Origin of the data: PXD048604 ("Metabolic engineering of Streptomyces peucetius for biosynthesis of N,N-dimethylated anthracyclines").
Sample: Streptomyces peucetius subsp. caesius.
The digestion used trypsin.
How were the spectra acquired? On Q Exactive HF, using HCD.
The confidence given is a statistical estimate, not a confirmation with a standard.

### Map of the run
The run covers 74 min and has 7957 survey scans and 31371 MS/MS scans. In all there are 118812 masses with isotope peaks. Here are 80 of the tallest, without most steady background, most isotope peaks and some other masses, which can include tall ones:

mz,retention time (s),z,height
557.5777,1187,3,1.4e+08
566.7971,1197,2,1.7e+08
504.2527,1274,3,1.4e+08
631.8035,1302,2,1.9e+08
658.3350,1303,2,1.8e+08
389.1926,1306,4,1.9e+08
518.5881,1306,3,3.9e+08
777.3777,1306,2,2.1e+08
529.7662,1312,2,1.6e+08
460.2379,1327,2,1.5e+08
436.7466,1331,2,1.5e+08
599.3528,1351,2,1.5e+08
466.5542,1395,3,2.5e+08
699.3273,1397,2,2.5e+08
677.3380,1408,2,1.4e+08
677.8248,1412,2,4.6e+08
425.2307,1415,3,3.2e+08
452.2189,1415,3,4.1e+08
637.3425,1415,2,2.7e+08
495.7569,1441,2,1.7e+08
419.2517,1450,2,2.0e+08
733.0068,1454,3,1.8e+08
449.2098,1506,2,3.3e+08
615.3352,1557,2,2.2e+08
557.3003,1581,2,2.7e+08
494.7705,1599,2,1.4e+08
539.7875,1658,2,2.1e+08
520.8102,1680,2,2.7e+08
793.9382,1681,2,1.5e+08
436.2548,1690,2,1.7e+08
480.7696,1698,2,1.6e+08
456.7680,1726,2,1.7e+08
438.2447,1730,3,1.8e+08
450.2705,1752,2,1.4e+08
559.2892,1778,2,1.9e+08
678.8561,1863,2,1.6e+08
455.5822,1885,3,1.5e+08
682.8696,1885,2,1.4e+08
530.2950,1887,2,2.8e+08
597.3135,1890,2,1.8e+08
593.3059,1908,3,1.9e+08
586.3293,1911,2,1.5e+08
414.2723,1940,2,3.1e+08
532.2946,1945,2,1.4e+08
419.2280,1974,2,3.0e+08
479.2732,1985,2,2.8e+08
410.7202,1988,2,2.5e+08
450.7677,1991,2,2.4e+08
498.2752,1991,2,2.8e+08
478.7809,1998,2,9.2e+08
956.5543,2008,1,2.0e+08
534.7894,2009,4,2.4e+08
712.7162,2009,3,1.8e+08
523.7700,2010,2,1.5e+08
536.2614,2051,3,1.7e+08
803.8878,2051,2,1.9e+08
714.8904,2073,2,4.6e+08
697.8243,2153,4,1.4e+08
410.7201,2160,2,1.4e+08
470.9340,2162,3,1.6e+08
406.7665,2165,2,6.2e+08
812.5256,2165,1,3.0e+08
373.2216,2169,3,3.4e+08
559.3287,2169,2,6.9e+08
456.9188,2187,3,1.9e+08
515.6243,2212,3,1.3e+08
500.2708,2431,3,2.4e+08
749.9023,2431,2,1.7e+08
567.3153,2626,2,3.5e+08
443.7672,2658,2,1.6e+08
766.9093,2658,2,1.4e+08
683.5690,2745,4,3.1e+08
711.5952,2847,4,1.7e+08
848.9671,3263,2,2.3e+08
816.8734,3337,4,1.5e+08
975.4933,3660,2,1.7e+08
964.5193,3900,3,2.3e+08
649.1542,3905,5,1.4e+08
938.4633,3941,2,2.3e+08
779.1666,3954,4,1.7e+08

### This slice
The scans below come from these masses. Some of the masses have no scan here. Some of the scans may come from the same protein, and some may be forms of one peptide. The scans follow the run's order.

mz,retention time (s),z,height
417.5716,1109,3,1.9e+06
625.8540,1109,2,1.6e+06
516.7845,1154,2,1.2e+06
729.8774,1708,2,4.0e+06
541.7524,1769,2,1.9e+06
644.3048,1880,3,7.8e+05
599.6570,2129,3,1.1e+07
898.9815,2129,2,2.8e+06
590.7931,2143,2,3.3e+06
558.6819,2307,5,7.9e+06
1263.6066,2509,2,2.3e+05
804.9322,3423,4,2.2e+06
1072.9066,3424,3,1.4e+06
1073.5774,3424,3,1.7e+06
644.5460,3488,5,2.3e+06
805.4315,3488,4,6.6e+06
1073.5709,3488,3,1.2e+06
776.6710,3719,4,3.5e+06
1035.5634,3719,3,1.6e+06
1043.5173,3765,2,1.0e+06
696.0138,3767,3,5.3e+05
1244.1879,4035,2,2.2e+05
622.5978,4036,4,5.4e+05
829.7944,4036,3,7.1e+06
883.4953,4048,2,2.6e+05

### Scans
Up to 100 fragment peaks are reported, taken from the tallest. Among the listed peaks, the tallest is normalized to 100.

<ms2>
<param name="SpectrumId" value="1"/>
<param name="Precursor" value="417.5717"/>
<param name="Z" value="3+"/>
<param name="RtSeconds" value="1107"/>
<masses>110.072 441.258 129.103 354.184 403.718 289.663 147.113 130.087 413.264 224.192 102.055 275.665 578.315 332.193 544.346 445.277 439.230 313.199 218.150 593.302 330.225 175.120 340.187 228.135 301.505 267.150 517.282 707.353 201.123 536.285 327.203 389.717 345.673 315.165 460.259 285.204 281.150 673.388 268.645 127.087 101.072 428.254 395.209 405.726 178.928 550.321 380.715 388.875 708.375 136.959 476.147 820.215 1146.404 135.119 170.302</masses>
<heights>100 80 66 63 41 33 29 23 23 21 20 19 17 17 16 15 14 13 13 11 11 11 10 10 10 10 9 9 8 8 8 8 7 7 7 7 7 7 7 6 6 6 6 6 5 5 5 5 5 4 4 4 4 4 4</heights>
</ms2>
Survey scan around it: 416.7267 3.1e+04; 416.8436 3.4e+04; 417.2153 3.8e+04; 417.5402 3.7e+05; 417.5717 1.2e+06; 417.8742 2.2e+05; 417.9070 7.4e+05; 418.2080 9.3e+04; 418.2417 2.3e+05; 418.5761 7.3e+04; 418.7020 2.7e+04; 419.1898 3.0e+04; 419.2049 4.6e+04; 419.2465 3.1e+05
Matched peaks: 147.113 (y1), 218.150 (y2), 332.193 (y3), 445.277 (y4), 544.346 (y5), 673.388 (y6), 405.726 (y7^2+), 313.199 (b3), 441.258 (b4), 578.315 (b5), 289.663 (b5^2+), 707.353 (b6), 354.184 (b6^2+), 403.718 (b7^2+), 460.259 (b8^2+), 517.282 (b9^2+), 129.103 (y1-H2O), 130.087 (y1-NH3), 201.123 (y2-NH3), 315.165 (y3-NH3), 428.254 (y4-NH3), 281.150 (b5-NH3^2+), 345.673 (b6-NH3^2+), 395.209 (b7-NH3^2+), 285.204 (a3), 413.264 (a4), 550.321 (a5), 228.135 (VQ internal), 327.203 (VLN internal), 101.072 (imm(Q)), 102.055 (imm(E)), 110.072 (imm(H))
Possible peptides:
#1 RGVQHEVLNAK (confidence 99%)

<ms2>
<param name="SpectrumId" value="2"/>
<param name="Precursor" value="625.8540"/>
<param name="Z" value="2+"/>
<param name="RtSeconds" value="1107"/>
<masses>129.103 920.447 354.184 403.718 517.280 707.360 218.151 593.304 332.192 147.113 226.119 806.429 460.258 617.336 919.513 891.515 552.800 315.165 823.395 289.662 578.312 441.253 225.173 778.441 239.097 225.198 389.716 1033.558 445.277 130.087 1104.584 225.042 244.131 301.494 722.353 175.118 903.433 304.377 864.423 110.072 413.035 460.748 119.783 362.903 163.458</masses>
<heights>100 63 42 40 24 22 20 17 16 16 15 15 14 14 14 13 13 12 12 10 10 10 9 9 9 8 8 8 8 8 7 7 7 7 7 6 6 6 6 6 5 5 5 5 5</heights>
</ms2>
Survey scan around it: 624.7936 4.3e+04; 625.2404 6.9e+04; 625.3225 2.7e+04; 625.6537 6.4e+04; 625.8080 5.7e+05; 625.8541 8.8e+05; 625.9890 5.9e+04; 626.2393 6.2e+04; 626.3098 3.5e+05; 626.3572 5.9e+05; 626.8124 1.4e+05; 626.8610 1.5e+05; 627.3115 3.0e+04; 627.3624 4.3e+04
The same neutral mass as scan 1, in a different charge state and at about the same time. Shared peaks include that scan's b6^2+, b7^2+, b8^2+, b9^2+, y1, y2, y3 and y4.
Matched peaks: 147.113 (y1), 218.151 (y2), 332.192 (y3), 445.277 (y4), 441.253 (b4), 578.312 (b5), 289.662 (b5^2+), 707.360 (b6), 354.184 (b6^2+), 806.429 (b7), 403.718 (b7^2+), 919.513 (b8), 460.258 (b8^2+), 1033.558 (b9), 517.280 (b9^2+), 1104.584 (b10), 552.800 (b10^2+), 129.103 (y1-H2O), 130.087 (y1-NH3), 315.165 (y3-NH3), 460.748 (y8-H2O^2+), 891.515 (a8), 617.336 (precursor-NH3^2+), 110.072 (imm(H))
Possible peptides:
#1 RGVQHEVLNAK (confidence 99%)

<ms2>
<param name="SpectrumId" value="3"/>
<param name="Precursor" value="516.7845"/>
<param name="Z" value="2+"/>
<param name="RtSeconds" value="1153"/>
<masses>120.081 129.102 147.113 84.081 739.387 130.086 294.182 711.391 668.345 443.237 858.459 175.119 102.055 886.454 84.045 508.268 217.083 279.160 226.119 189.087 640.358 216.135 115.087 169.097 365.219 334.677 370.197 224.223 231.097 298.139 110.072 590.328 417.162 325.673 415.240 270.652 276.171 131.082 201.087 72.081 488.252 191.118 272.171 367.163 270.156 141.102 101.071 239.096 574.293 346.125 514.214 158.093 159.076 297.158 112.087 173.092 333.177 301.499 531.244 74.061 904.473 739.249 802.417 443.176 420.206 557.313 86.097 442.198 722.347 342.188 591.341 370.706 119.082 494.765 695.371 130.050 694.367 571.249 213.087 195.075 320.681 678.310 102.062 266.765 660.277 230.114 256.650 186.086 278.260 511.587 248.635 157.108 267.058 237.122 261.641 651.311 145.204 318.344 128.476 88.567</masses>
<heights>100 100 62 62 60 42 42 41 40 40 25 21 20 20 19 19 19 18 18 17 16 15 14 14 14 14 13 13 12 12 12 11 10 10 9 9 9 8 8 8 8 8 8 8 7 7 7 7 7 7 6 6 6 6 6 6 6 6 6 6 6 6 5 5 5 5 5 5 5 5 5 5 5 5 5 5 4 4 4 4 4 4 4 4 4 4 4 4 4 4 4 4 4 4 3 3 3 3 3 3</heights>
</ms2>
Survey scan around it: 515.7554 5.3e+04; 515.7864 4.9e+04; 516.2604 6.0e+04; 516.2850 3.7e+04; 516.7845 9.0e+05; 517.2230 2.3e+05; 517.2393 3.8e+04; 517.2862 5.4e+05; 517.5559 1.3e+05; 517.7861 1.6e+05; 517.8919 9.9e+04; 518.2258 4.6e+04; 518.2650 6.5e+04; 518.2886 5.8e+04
Matched peaks: 147.113 (y1), 294.182 (y2), 365.219 (y3), 590.328 (y5), 342.188 (b3), 443.237 (b4), 668.345 (b6), 334.677 (b6^2+), 739.387 (b7), 370.197 (b7^2+), 886.454 (b8), 129.102 (y1-H2O), 130.086 (y1-NH3), 276.171 (y2-H2O), 802.417 (y7-NH3), 261.641 (b5-H2O^2+), 325.673 (b6-H2O^2+), 415.240 (a4), 640.358 (a6), 711.391 (a7), 858.459 (a8), 508.268 (precursor-NH3^2+), 158.093 (GQ-CO internal), 186.086 (GQ internal), 226.119 (PQ internal), 230.114 (QT internal), 297.158 (PQA internal), 74.061 (imm(T)), 84.045 (imm(Q-NH3)), 84.081 (imm(K-NH3)), 101.071 (imm(Q)), 112.087 (imm(R-NH3)), 120.081 (imm(F))
Possible peptides:
#1 RGQTPQAFK (confidence 99%)
Protein: 2-C-methyl-D-erythritol 4-phosphate cytidylyltransferase (ispD, A0ABY6I547)

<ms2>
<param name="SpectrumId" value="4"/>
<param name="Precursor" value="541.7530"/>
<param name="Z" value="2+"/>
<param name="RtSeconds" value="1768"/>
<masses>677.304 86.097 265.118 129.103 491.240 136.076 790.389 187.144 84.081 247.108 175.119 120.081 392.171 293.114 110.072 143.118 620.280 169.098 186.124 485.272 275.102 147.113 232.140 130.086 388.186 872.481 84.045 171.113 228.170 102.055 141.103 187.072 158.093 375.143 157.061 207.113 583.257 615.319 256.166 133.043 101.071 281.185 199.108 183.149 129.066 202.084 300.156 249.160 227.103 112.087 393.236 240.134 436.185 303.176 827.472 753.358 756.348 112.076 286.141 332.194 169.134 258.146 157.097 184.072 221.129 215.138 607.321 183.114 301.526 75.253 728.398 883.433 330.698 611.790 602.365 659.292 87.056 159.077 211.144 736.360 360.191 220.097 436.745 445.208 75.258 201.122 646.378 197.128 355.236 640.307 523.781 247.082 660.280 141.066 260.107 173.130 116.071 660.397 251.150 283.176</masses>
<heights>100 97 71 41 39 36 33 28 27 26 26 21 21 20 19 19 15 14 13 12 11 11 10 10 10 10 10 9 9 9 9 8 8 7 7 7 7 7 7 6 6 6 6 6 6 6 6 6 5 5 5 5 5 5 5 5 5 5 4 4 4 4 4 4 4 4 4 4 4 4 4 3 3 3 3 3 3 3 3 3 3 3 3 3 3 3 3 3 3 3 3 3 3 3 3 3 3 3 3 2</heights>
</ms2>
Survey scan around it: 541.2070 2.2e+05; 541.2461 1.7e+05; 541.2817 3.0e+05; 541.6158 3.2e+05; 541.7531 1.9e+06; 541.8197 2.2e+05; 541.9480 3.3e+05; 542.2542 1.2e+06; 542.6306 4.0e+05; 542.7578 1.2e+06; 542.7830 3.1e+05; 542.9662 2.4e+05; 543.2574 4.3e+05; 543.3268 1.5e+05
Matched peaks: 175.119 (y1), 232.140 (y2), 392.171 (y3), 491.240 (y4), 620.280 (y5), 677.304 (y6), 790.389 (y7), 293.114 (b2), 158.093 (y1-NH3), 375.143 (y3-NH3), 659.292 (y6-H2O), 660.280 (y6-NH3), 275.102 (b2-H2O), 388.186 (b3-H2O), 445.208 (b4-H2O), 102.055 (a1), 265.118 (a2), 143.118 (LG-CO internal), 159.077 (GE-CO internal), 171.113 (LG internal), 187.072 (GE internal), 260.107 (VC(+57.02) internal), 286.141 (GEV internal), 300.156 (LGE internal), 84.045 (imm(E-H2O)), 86.097 (imm(L/I)), 112.087 (imm(R-NH3)), 133.043 (imm(C(cam))), 136.076 (imm(Y))
Possible peptides:
#1 EYLGEVC(+57.02)GR (confidence 99%)

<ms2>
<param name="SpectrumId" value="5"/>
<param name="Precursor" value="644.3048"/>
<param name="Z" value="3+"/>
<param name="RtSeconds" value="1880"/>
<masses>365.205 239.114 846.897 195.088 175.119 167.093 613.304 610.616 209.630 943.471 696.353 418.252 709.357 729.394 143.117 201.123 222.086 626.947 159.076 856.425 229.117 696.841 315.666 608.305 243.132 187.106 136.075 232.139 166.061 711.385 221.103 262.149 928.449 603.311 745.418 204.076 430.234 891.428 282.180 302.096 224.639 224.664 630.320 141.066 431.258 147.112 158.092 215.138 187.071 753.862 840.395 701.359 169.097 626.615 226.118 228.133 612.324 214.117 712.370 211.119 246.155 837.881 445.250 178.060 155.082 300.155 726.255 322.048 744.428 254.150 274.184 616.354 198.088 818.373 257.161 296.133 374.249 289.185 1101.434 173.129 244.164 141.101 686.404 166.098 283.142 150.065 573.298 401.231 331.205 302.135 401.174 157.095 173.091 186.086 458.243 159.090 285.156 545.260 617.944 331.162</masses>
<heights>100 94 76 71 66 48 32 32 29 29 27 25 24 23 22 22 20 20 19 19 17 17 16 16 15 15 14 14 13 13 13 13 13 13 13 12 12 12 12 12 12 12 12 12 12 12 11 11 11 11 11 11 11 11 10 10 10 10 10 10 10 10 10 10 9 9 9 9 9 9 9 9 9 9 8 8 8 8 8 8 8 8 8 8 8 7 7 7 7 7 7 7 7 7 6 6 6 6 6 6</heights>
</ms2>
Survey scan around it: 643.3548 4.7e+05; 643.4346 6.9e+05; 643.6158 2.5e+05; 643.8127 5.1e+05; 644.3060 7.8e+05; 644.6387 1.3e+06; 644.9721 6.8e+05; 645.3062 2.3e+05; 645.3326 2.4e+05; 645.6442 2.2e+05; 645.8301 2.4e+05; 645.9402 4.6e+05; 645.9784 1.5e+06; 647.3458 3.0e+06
Matched peaks: 175.119 (y1), 262.149 (y2), 418.252 (y3), 209.630 (y3^2+), 630.320 (y5), 315.666 (y5^2+), 729.394 (y6), 365.205 (y6^2+), 603.311 (y10^2+), 696.353 (y12^2+), 753.862 (y13^2+), 818.373 (y14^2+), 846.897 (y15^2+), 610.616 (y16^3+), 239.114 (b2), 296.133 (b3), 726.255 (b7), 158.092 (y1-NH3), 401.231 (y3-NH3), 612.324 (y5-H2O), 613.304 (y5-NH3), 711.385 (y6-H2O), 712.370 (y6-NH3), 928.449 (y8-NH3), 837.881 (y15-H2O^2+), 221.103 (b2-H2O), 211.119 (a2), 159.076 (GE-CO internal), 167.093 (HG-CO internal), 187.071 (GE internal), 195.088 (HG internal), 215.138 (IT internal), 302.096 (GED internal)
Possible peptides:
#1 THGEDGEFITDVPDRSR (confidence 99%)
Protein: 2-C-methyl-D-erythritol 4-phosphate cytidylyltransferase (ispD, A0ABY6I547)

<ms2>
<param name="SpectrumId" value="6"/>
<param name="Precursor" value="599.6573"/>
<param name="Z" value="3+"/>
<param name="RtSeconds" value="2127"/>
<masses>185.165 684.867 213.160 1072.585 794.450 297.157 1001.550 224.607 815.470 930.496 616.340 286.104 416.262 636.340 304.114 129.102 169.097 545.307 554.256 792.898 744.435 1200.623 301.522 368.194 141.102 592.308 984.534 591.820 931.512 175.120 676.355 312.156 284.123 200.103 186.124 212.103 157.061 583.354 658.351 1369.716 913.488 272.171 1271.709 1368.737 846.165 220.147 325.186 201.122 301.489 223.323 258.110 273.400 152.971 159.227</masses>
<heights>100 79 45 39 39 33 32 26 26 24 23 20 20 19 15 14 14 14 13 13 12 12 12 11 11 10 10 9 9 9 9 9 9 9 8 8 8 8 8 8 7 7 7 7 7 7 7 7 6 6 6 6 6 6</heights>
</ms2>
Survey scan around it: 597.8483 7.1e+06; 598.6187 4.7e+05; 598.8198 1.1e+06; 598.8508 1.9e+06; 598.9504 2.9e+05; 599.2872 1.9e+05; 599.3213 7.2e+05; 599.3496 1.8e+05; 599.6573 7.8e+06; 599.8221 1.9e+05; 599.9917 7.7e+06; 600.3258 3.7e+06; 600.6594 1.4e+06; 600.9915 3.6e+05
Matched peaks: 175.120 (y1), 416.262 (y4), 545.307 (y5), 616.340 (y6), 744.435 (y7), 815.470 (y8), 930.496 (y9), 1001.550 (y10), 1072.585 (y11), 1200.623 (y12), 636.340 (y13^2+), 1368.737 (y14), 684.867 (y14^2+), 792.898 (y16^2+), 213.160 (b2), 913.488 (y9-NH3), 591.820 (y12-H2O^2+), 592.308 (y12-NH3^2+), 676.355 (y14-NH3^2+), 185.165 (a2), 141.102 (PA-CO internal), 169.097 (PA internal), 200.103 (AQ internal), 258.110 (AAD internal), 284.123 (DPA internal), 297.157 (PAQ internal), 368.194 (PAQA internal), 554.256 (PAQAAD internal)
Possible peptides:
#1 VLTDPAQAADAKAELAGR (confidence 99%)

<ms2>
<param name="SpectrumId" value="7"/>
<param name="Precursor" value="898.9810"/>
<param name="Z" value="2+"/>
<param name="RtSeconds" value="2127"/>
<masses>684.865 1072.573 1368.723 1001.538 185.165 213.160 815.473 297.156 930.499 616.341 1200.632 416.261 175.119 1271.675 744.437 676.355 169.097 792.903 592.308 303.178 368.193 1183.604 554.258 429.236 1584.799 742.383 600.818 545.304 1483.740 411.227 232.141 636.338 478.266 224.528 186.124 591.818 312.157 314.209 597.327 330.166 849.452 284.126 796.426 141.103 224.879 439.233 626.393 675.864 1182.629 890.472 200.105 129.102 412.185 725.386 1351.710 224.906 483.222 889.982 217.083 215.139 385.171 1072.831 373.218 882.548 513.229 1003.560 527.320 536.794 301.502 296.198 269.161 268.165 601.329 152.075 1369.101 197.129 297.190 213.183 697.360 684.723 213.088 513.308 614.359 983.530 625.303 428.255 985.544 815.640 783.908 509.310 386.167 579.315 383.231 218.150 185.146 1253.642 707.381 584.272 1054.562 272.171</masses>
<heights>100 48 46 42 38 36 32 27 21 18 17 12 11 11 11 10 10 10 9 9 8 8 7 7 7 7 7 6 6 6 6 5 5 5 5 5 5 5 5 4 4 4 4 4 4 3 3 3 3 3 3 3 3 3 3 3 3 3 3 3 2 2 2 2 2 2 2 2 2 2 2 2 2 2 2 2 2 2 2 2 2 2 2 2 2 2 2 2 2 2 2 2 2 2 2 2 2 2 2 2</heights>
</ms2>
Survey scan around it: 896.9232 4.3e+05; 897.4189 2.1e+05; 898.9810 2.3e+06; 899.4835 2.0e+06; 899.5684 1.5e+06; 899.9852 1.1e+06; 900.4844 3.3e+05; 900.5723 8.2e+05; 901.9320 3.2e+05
Same neutral mass as scan 6, at another charge and at about the same time. Shared peaks include scan 6's y9, y10, y11, y12, y13^2+, y14, y14^2+ and y16^2+.
Matched peaks: 175.119 (y1), 232.141 (y2), 303.178 (y3), 416.261 (y4), 545.304 (y5), 616.341 (y6), 744.437 (y7), 815.473 (y8), 930.499 (y9), 1001.538 (y10), 1072.573 (y11), 536.794 (y11^2+), 1200.632 (y12), 600.818 (y12^2+), 1271.675 (y13), 636.338 (y13^2+), 1368.723 (y14), 684.865 (y14^2+), 1483.740 (y15), 742.383 (y15^2+), 1584.799 (y16), 792.903 (y16^2+), 849.452 (y17^2+), 213.160 (b2), 314.209 (b3), 429.236 (b4), 597.327 (b6), 725.386 (b7), 796.426 (b8), 983.530 (y10-H2O), 1054.562 (y11-H2O), 1182.629 (y12-H2O), 1183.604 (y12-NH3), 591.818 (y12-H2O^2+), 592.308 (y12-NH3^2+), 1351.710 (y14-NH3), 675.864 (y14-H2O^2+), 676.355 (y14-NH3^2+), 296.198 (b3-H2O), 411.227 (b4-H2O), 579.315 (b6-H2O), 707.381 (b7-H2O), 185.165 (a2), 889.982 (precursor-H2O^2+), 890.472 (precursor-NH3^2+), 141.103 (PA-CO internal), 169.097 (PA internal), 197.129 (LT-H2O internal), 200.105 (AQ internal), 213.088 (DP internal), 215.139 (LT internal), 217.083 (TD internal), 284.126 (DPA internal), 297.156 (PAQ internal), 312.157 (LTD-H2O internal), 330.166 (LTD internal), 368.193 (PAQA internal), 385.171 (TDPA internal), 386.167 (QAAD internal), 412.185 (DPAQ internal), 439.233 (PAQAA internal), 554.258 (PAQAAD internal)
Possible peptides:
#1 VLTDPAQAADAKAELAGR (confidence 99%)

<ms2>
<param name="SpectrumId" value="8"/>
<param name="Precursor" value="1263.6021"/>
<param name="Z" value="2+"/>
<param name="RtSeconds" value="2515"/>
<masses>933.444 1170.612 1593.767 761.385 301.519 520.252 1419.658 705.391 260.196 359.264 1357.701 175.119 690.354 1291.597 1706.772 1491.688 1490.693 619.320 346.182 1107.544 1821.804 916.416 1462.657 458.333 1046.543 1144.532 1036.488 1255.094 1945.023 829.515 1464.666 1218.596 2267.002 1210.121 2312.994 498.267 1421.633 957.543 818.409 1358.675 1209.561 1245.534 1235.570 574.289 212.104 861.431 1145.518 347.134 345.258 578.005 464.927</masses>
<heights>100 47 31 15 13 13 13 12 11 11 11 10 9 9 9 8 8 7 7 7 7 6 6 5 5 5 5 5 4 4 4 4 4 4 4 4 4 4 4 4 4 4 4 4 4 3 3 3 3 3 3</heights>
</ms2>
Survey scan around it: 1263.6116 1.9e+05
Matched peaks: 260.196 (y2), 359.264 (y3), 458.333 (y4), 705.391 (y6), 1036.488 (y9), 1107.544 (y10), 1235.570 (y11), 1593.767 (y14), 520.252 (b4), 619.320 (b5), 690.354 (b6), 761.385 (b7), 818.409 (b8), 933.444 (b9), 1144.532 (b11), 1291.597 (b12), 1419.658 (b13), 1490.693 (b14), 1706.772 (b16), 1821.804 (b17), 2267.002 (b21), 916.416 (b9-NH3), 1255.094 (precursor-NH3^2+), 212.104 (PN internal), 347.134 (C(+57.02)SV internal), 1491.688 (b14 iso1)
Possible peptides:
#1 RAYEVAAGDPNFQATDDC(+57.02)SVVLK (confidence 99%)
Protein: 2-C-methyl-D-erythritol 4-phosphate cytidylyltransferase (ispD, A0ABY6I547)

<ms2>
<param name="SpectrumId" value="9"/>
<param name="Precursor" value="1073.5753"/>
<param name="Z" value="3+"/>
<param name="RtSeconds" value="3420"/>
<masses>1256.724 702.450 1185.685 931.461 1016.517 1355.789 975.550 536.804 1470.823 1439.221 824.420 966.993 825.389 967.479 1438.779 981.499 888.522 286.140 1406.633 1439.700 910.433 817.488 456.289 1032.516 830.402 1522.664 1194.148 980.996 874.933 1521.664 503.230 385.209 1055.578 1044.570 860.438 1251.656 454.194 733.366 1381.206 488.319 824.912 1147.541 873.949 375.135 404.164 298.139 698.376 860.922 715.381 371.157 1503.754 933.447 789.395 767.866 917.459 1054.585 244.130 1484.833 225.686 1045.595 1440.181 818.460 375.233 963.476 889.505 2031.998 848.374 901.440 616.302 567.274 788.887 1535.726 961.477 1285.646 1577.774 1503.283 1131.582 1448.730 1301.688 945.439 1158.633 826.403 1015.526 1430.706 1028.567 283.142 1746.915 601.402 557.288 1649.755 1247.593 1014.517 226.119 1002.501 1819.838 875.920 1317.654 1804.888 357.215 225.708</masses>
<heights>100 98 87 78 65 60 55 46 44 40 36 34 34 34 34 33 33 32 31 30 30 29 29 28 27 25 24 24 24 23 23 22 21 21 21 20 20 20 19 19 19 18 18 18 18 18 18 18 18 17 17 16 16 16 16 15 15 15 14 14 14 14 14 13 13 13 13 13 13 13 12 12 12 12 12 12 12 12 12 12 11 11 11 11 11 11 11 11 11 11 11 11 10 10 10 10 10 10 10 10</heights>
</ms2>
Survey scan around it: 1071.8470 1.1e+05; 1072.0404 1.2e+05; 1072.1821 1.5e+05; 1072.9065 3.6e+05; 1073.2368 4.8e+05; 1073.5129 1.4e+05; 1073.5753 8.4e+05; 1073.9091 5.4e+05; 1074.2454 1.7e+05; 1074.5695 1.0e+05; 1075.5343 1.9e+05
Matched peaks: 375.233 (y3), 488.319 (y4), 601.402 (y5), 702.450 (y6), 817.488 (y7), 888.522 (y8), 975.550 (y9), 536.804 (y10^2+), 1185.685 (y11), 1256.724 (y12), 1355.789 (y13), 1470.823 (y14), 1044.570 (y19^2+), 1158.633 (y21^2+), 1194.148 (y22^2+), 1251.656 (y23^2+), 1381.206 (y25^2+), 456.289 (b4), 616.302 (b5), 715.381 (b6), 830.402 (b7), 901.440 (b8), 1014.517 (b9), 1285.646 (b11), 1448.730 (b12), 788.887 (b13^2+), 824.420 (b14^2+), 1746.915 (b15), 873.949 (b15^2+), 931.461 (b16^2+), 980.996 (b17^2+), 2031.998 (b18), 1016.517 (b18^2+), 1054.585 (y10-H2O), 1055.578 (y10-NH3), 1430.706 (b12-H2O), 244.130 (KD internal), 286.140 (VDA internal), 357.215 (IKD internal), 371.157 (PSAD internal), 375.135 (DC(+57.02)V internal), 385.209 (AVDV internal), 503.230 (KDC(+57.02)V internal), 789.395 (b13^2+ iso1), 981.499 (b17^2+ iso1), 1015.526 (b9 iso1)
Possible peptides:
#1 VIKDC(+57.02)VDALDRYQAVDVAIPSADTIIVTR selected as M+2 (confidence 99%)
Protein: 2-C-methyl-D-erythritol 4-phosphate cytidylyltransferase (ispD, A0ABY6I547)

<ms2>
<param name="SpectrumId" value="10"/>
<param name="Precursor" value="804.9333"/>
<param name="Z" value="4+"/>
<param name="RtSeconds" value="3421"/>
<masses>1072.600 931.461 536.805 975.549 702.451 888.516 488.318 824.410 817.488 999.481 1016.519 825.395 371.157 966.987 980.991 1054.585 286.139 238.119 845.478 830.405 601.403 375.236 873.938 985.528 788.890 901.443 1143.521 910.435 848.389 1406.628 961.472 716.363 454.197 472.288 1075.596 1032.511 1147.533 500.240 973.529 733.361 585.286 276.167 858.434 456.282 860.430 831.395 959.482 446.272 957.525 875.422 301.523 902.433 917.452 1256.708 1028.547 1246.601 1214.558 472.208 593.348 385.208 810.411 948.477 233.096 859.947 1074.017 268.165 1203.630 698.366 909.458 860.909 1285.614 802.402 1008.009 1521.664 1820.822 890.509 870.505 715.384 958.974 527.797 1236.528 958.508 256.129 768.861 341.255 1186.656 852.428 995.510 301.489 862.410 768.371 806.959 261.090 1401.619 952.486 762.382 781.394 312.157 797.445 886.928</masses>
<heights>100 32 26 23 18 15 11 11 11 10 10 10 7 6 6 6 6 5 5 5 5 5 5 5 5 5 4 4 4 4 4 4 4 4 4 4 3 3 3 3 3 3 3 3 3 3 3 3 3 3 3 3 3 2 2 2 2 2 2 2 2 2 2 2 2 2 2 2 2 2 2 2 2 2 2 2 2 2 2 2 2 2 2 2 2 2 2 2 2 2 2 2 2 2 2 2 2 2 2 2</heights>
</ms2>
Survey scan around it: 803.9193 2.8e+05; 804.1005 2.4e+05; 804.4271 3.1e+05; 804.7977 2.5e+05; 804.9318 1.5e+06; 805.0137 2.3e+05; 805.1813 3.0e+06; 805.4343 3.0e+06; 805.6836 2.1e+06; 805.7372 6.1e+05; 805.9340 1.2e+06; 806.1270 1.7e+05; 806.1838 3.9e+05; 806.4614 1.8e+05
Matched peaks: 276.167 (y2), 375.236 (y3), 488.318 (y4), 601.403 (y5), 702.451 (y6), 817.488 (y7), 888.516 (y8), 975.549 (y9), 1072.600 (y10), 536.805 (y10^2+), 593.348 (y11^2+), 1256.708 (y12), 959.482 (y26^3+), 341.255 (b3), 456.282 (b4), 715.384 (b6), 830.405 (b7), 901.443 (b8), 788.890 (b13^2+), 824.410 (b14^2+), 873.938 (b15^2+), 931.461 (b16^2+), 980.991 (b17^2+), 1016.519 (b18^2+), 870.505 (y8-H2O), 957.525 (y9-H2O), 958.508 (y9-NH3), 1054.585 (y10-H2O), 527.797 (y10-H2O^2+), 698.366 (b6-NH3), 716.363 (b12-NH3^2+), 1008.009 (b18-NH3^2+), 238.119 (PSA-H2O internal), 256.129 (PSA internal), 286.139 (VDA internal), 371.157 (PSAD internal), 385.208 (AVDV internal), 585.286 (PSADTI internal)
Possible peptides:
#1 VIKDC(+57.02)VDALDRYQAVDVAIPSADTIIVTR (confidence 99%)
Protein: 2-C-methyl-D-erythritol 4-phosphate cytidylyltransferase (ispD, A0ABY6I547)

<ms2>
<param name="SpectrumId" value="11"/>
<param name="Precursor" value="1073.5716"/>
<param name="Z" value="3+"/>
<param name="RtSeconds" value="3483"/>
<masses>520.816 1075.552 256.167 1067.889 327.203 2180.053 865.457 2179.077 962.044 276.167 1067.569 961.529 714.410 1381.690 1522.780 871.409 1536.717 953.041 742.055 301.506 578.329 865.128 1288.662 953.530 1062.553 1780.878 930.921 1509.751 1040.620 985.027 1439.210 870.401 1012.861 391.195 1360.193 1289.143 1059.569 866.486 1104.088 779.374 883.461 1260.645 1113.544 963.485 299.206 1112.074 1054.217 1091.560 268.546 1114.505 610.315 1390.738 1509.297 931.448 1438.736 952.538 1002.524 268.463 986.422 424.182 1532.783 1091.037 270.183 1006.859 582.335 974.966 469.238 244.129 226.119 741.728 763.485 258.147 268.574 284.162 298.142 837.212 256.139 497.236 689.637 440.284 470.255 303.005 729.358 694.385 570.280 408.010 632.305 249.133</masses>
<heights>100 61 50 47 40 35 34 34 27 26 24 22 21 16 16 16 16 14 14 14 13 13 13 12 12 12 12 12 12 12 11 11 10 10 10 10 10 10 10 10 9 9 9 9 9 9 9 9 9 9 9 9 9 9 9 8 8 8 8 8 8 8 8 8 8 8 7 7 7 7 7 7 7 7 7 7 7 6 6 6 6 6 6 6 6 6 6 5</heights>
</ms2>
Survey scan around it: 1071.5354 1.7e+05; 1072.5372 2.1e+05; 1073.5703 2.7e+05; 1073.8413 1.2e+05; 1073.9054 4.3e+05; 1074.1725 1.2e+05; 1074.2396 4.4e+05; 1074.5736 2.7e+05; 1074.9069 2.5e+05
Matched peaks: 391.195 (y3), 714.410 (y6), 1040.620 (y9), 520.816 (y9^2+), 578.329 (y10^2+), 961.529 (y16^2+), 1112.074 (y19^2+), 256.167 (b3), 327.203 (b4), 440.284 (b5), 2179.077 (b21), 1522.780 (b29^2+), 244.129 (y4-NH3^2+), 952.538 (y16-H2O^2+), 953.041 (y16-NH3^2+), 1288.662 (y23-NH3^2+), 1381.690 (y25-NH3^2+), 1509.297 (y28-NH3^2+), 299.206 (a4), 1067.569 (precursor-H2O^3+), 1067.889 (precursor-NH3^3+)
Possible peptides:
#1 AIAALGEGLAEGEDRNVLFHDAVRPLLSER (confidence 90%)
Protein: 2-C-methyl-D-erythritol 4-phosphate cytidylyltransferase (ispD, A0ABY6I547)

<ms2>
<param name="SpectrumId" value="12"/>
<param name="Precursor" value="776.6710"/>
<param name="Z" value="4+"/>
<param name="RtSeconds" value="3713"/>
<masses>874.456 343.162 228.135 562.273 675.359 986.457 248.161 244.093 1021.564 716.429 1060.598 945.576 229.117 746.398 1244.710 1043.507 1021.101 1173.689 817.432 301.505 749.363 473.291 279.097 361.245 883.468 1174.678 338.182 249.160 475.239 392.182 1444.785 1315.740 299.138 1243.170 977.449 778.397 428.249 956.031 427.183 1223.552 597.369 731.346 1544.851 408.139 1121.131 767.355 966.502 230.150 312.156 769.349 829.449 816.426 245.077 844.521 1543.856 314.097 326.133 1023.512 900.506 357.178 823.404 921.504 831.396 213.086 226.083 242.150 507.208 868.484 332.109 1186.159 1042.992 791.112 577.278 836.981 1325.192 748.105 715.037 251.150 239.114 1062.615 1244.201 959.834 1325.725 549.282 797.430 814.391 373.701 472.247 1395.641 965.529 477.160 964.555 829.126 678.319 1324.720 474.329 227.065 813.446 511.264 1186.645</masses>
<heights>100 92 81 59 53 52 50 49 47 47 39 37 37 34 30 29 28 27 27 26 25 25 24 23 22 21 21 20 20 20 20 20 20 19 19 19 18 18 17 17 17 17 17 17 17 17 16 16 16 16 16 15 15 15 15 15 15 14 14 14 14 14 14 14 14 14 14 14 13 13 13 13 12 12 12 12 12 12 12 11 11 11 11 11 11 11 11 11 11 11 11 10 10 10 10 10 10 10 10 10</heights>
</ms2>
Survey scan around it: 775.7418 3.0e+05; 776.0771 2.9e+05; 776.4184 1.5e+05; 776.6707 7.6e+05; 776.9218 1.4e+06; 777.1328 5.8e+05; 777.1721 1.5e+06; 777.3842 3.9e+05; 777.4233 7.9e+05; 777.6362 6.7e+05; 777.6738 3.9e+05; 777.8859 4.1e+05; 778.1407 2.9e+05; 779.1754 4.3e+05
Matched peaks: 248.161 (y2), 361.245 (y3), 474.329 (y4), 716.429 (y6), 844.521 (y7), 945.576 (y8), 473.291 (y8^2+), 1060.598 (y9), 1173.689 (y10), 1244.710 (y11), 1315.740 (y12), 1444.785 (y13), 1543.856 (y14), 900.506 (y16^2+), 964.555 (y17^2+), 1021.101 (y18^2+), 1121.131 (y20^2+), 1243.170 (y22^2+), 829.126 (y22^3+), 1324.720 (y23^2+), 883.468 (y23^3+), 228.135 (b2), 343.162 (b3), 230.150 (y2-H2O), 956.031 (y17-NH3^2+), 326.133 (b3-NH3), 314.097 (DES-H2O internal), 332.109 (DES internal), 357.178 (QDL internal), 392.182 (DLY internal), 408.139 (YDE internal), 428.249 (KVEA internal), 507.208 (DLYD internal), 1544.851 (y14 iso1)
Possible peptides:
#1 VQDLYDESILQQKVEAALDTKNQLLTK (confidence 99%)
Likely co-fragmented peptide: YYLHTAPEDLADRDPVDIFGAALSHYR, charge 4, m/z 777.13; its peaks: 338.182 (y2), 475.239 (y3), 562.273 (y4), 577.278 (b4), 675.359 (y5), 746.398 (y6), 749.363 (b6), 817.432 (y7), 874.456 (y8)

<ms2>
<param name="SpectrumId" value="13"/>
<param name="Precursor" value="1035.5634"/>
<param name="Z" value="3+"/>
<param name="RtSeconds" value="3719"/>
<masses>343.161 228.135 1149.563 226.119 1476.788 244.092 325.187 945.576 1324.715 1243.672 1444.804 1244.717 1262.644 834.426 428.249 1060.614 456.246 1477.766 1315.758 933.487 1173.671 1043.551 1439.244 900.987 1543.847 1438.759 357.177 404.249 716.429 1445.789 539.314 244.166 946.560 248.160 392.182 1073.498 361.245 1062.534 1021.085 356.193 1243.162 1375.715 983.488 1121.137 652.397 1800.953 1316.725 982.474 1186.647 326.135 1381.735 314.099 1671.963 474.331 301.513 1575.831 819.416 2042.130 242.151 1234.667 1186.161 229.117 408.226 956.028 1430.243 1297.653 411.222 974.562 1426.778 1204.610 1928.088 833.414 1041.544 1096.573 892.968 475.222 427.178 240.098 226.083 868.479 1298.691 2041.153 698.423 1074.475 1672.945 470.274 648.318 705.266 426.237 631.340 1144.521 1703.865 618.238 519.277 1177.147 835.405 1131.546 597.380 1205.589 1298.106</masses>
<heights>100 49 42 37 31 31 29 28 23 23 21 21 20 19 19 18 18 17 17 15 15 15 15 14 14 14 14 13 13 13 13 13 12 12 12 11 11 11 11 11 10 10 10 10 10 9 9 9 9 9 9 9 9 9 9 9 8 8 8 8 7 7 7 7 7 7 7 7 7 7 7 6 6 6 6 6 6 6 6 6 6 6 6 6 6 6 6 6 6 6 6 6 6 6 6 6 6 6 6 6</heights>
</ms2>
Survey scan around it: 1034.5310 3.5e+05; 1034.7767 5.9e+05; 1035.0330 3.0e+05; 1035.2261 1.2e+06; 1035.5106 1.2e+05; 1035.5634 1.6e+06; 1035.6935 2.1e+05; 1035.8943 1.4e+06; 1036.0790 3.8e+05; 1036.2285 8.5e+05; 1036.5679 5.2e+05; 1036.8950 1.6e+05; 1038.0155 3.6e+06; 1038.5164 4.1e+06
Matched peaks: 248.160 (y2), 361.245 (y3), 474.331 (y4), 716.429 (y6), 945.576 (y8), 1060.614 (y9), 1173.671 (y10), 1244.717 (y11), 1315.758 (y12), 1444.804 (y13), 1543.847 (y14), 1671.963 (y15), 1928.088 (y17), 2041.153 (y18), 1021.085 (y18^2+), 1121.137 (y20^2+), 1243.162 (y22^2+), 1324.715 (y23^2+), 1438.759 (y25^2+), 228.135 (b2), 343.161 (b3), 456.246 (b4), 698.423 (y6-H2O), 1426.778 (y13-H2O), 956.028 (y17-NH3^2+), 1177.147 (y21-NH3^2+), 1234.667 (y22-NH3^2+), 1430.243 (y25-NH3^2+), 326.135 (b3-NH3), 428.249 (a4), 356.193 (NQL internal), 357.177 (QDL internal), 392.182 (DLY internal), 1243.672 (y22^2+ iso1)
Possible peptides:
#1 VQDLYDESILQQKVEAALDTKNQLLTK selected as M+1 (confidence 99%)

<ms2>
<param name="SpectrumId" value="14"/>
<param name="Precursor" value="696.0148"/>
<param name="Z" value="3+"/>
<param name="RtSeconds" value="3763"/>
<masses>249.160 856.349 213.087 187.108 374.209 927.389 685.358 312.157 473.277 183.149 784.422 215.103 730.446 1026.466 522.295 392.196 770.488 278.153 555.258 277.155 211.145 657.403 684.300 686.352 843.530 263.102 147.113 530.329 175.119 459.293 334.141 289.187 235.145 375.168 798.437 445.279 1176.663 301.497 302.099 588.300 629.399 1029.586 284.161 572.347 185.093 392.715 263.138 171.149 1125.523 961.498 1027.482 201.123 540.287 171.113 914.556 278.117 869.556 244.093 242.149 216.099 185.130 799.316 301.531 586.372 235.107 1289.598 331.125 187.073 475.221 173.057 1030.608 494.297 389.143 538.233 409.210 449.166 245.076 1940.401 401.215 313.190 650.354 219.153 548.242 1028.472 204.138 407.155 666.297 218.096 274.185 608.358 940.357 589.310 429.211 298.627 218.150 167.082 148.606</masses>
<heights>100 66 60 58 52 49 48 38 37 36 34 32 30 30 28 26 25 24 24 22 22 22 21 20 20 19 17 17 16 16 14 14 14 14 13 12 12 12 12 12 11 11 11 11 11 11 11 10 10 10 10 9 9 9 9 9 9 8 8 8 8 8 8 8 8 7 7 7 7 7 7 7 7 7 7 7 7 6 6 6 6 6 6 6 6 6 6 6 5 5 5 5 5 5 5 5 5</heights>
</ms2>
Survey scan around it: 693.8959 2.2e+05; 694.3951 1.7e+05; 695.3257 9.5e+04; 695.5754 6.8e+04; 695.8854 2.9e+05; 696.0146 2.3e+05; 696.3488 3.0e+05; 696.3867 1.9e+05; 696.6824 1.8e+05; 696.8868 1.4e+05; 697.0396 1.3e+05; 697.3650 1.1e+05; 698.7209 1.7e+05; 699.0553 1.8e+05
Matched peaks: 147.113 (y1), 278.153 (y2), 392.196 (y3), 555.258 (y4), 684.300 (y5), 799.316 (y6), 856.349 (y7), 927.389 (y8), 1026.466 (y9), 1125.523 (y10), 277.155 (b2), 374.209 (b3), 588.300 (b5), 685.358 (b6), 798.437 (b7), 961.498 (b8), 375.168 (y3-NH3), 538.233 (y4-NH3), 666.297 (y5-H2O), 334.141 (y5-NH3^2+), 249.160 (a2), 244.093 (AGD internal), 302.099 (GDE internal), 312.157 (PDV internal), 389.143 (EYN-H2O internal), 407.155 (EYN internal), 409.210 (PDVP internal), 473.277 (VPIY internal), 522.295 (PDVPI internal), 572.347 (PIYVV internal)
Possible peptides:
#1 YLPDVPIYVVAGDEYNMK (confidence 99%)
Protein: 2-C-methyl-D-erythritol 4-phosphate cytidylyltransferase (ispD, A0ABY6I547)

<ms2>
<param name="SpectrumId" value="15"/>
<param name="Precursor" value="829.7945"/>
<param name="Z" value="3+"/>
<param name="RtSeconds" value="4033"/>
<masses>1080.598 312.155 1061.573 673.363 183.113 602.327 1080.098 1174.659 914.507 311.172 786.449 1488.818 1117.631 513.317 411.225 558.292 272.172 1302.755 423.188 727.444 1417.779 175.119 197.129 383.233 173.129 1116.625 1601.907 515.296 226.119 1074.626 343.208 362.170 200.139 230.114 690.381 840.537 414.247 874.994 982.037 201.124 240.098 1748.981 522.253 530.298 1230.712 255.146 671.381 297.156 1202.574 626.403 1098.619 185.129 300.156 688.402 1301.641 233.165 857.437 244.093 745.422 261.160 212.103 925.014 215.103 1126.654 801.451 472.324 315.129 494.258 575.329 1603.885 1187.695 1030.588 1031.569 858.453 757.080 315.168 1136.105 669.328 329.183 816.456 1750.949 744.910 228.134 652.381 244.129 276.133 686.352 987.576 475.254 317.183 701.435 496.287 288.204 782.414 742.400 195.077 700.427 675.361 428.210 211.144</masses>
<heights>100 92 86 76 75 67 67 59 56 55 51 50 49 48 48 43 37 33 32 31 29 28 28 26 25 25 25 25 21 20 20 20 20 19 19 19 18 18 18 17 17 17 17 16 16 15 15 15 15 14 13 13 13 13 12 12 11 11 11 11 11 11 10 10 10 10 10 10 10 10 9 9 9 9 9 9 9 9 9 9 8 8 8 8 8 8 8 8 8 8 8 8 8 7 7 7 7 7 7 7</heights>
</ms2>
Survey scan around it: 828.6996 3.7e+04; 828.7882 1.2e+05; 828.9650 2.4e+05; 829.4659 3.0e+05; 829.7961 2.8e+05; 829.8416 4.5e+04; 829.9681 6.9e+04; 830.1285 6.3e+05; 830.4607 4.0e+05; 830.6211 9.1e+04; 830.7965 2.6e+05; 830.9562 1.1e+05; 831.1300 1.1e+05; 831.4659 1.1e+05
Matched peaks: 175.119 (y1), 272.172 (y2), 343.208 (y3), 414.247 (y4), 515.296 (y5), 602.327 (y6), 673.363 (y7), 786.449 (y8), 914.507 (y9), 1061.573 (y10), 1174.659 (y11), 1302.755 (y12), 1417.779 (y13), 1488.818 (y14), 744.910 (y14^2+), 1601.907 (y15), 801.451 (y15^2+), 1748.981 (y16), 874.994 (y16^2+), 982.037 (y18^2+), 1031.569 (y19^2+), 1080.098 (y20^2+), 201.124 (b2), 329.183 (b3), 255.146 (y2-NH3), 183.113 (b2-H2O), 311.172 (b3-H2O), 312.155 (b3-NH3), 173.129 (a2), 185.129 (IA internal), 197.129 (PV internal), 212.103 (TQ-H2O internal), 215.103 (VD internal), 226.119 (QP internal), 230.114 (TQ internal), 233.165 (FI-CO internal), 244.129 (DK internal), 261.160 (FI internal), 276.133 (FQ internal), 300.156 (IAD internal), 315.168 (ADK internal), 362.170 (DVF internal), 411.225 (PVDV internal), 475.254 (DVFI internal), 558.292 (PVDVF internal), 671.381 (PVDVFI internal), 1080.598 (y20^2+ iso1)
Possible peptides:
#1 VTQPVDVFIADKLFQLASTAAPR (confidence 99%)
Protein: 2-C-methyl-D-erythritol 4-phosphate cytidylyltransferase (ispD, A0ABY6I547)

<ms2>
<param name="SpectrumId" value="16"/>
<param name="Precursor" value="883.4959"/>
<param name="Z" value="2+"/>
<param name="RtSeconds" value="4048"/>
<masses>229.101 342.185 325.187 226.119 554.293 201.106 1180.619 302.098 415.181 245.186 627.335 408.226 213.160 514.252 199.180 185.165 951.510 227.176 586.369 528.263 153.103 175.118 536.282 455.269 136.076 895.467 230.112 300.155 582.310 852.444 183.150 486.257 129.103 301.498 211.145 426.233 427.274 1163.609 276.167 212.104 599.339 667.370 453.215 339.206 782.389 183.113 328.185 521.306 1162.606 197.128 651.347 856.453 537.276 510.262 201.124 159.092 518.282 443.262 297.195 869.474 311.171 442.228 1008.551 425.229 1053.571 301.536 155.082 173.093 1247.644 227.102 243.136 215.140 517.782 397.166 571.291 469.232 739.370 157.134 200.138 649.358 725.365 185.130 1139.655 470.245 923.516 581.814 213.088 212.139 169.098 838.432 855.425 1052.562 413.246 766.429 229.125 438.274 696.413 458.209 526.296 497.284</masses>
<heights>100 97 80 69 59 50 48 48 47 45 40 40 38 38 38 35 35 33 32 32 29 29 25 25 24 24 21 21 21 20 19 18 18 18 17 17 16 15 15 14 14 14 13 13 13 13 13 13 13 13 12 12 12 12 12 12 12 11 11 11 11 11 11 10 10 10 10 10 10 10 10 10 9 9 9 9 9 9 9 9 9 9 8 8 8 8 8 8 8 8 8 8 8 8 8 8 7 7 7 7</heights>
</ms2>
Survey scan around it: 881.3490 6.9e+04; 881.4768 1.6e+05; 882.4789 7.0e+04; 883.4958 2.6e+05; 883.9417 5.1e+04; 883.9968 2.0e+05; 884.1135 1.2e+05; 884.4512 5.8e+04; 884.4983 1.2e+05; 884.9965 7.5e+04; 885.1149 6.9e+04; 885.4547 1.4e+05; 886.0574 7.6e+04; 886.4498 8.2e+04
Matched peaks: 245.186 (y2), 586.369 (y5), 1139.655 (y10), 213.160 (b2), 328.185 (b3), 514.252 (b5), 627.335 (b6), 852.444 (b8), 951.510 (b9), 1052.562 (b10), 1180.619 (b11), 227.176 (y2-H2O), 1162.606 (b11-H2O), 1163.609 (b11-NH3), 185.165 (a2), 486.257 (a5), 599.339 (a6), 923.516 (a9)
Possible peptides:
#1 LVDGELPQVTQPMLLL (confidence 99%)

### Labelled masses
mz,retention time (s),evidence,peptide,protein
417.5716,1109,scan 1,RGVQHEVLNAK,-
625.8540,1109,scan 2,RGVQHEVLNAK,-
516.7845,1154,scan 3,RGQTPQAFK,ispD
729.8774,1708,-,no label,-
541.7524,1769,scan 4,EYLGEVC(+57.02)GR,-
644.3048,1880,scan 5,THGEDGEFITDVPDRSR,ispD
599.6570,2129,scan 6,VLTDPAQAADAKAELAGR,-
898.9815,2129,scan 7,VLTDPAQAADAKAELAGR,-
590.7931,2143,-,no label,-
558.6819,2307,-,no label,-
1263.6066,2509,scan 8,RAYEVAAGDPNFQATDDC(+57.02)SVVLK,ispD
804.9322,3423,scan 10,VIKDC(+57.02)VDALDRYQAVDVAIPSADTIIVTR,ispD
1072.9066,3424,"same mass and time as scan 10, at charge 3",VIKDC(+57.02)VDALDRYQAVDVAIPSADTIIVTR,ispD
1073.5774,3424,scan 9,VIKDC(+57.02)VDALDRYQAVDVAIPSADTIIVTR selected as M+2,ispD
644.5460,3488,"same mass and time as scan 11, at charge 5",AIAALGEGLAEGEDRNVLFHDAVRPLLSER,ispD
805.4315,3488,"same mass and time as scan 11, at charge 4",AIAALGEGLAEGEDRNVLFHDAVRPLLSER,ispD
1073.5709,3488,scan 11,AIAALGEGLAEGEDRNVLFHDAVRPLLSER,ispD
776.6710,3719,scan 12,VQDLYDESILQQKVEAALDTKNQLLTK,-
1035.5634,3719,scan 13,VQDLYDESILQQKVEAALDTKNQLLTK selected as M+1,-
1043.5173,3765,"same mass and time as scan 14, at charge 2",YLPDVPIYVVAGDEYNMK,ispD
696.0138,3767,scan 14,YLPDVPIYVVAGDEYNMK,ispD
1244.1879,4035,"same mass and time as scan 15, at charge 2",VTQPVDVFIADKLFQLASTAAPR,ispD
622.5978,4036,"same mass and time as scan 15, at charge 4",VTQPVDVFIADKLFQLASTAAPR,ispD
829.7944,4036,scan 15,VTQPVDVFIADKLFQLASTAAPR,ispD
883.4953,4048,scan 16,LVDGELPQVTQPMLLL,-

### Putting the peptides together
- Scans 3, 5, 8, 9, 10, 11, 14 and 15: 7 peptides of 2-C-methyl-D-erythritol 4-phosphate cytidylyltransferase (ispD, A0ABY6I547). These scans cover residues 98-173, 176-184 and 190-253 of its 499 residues.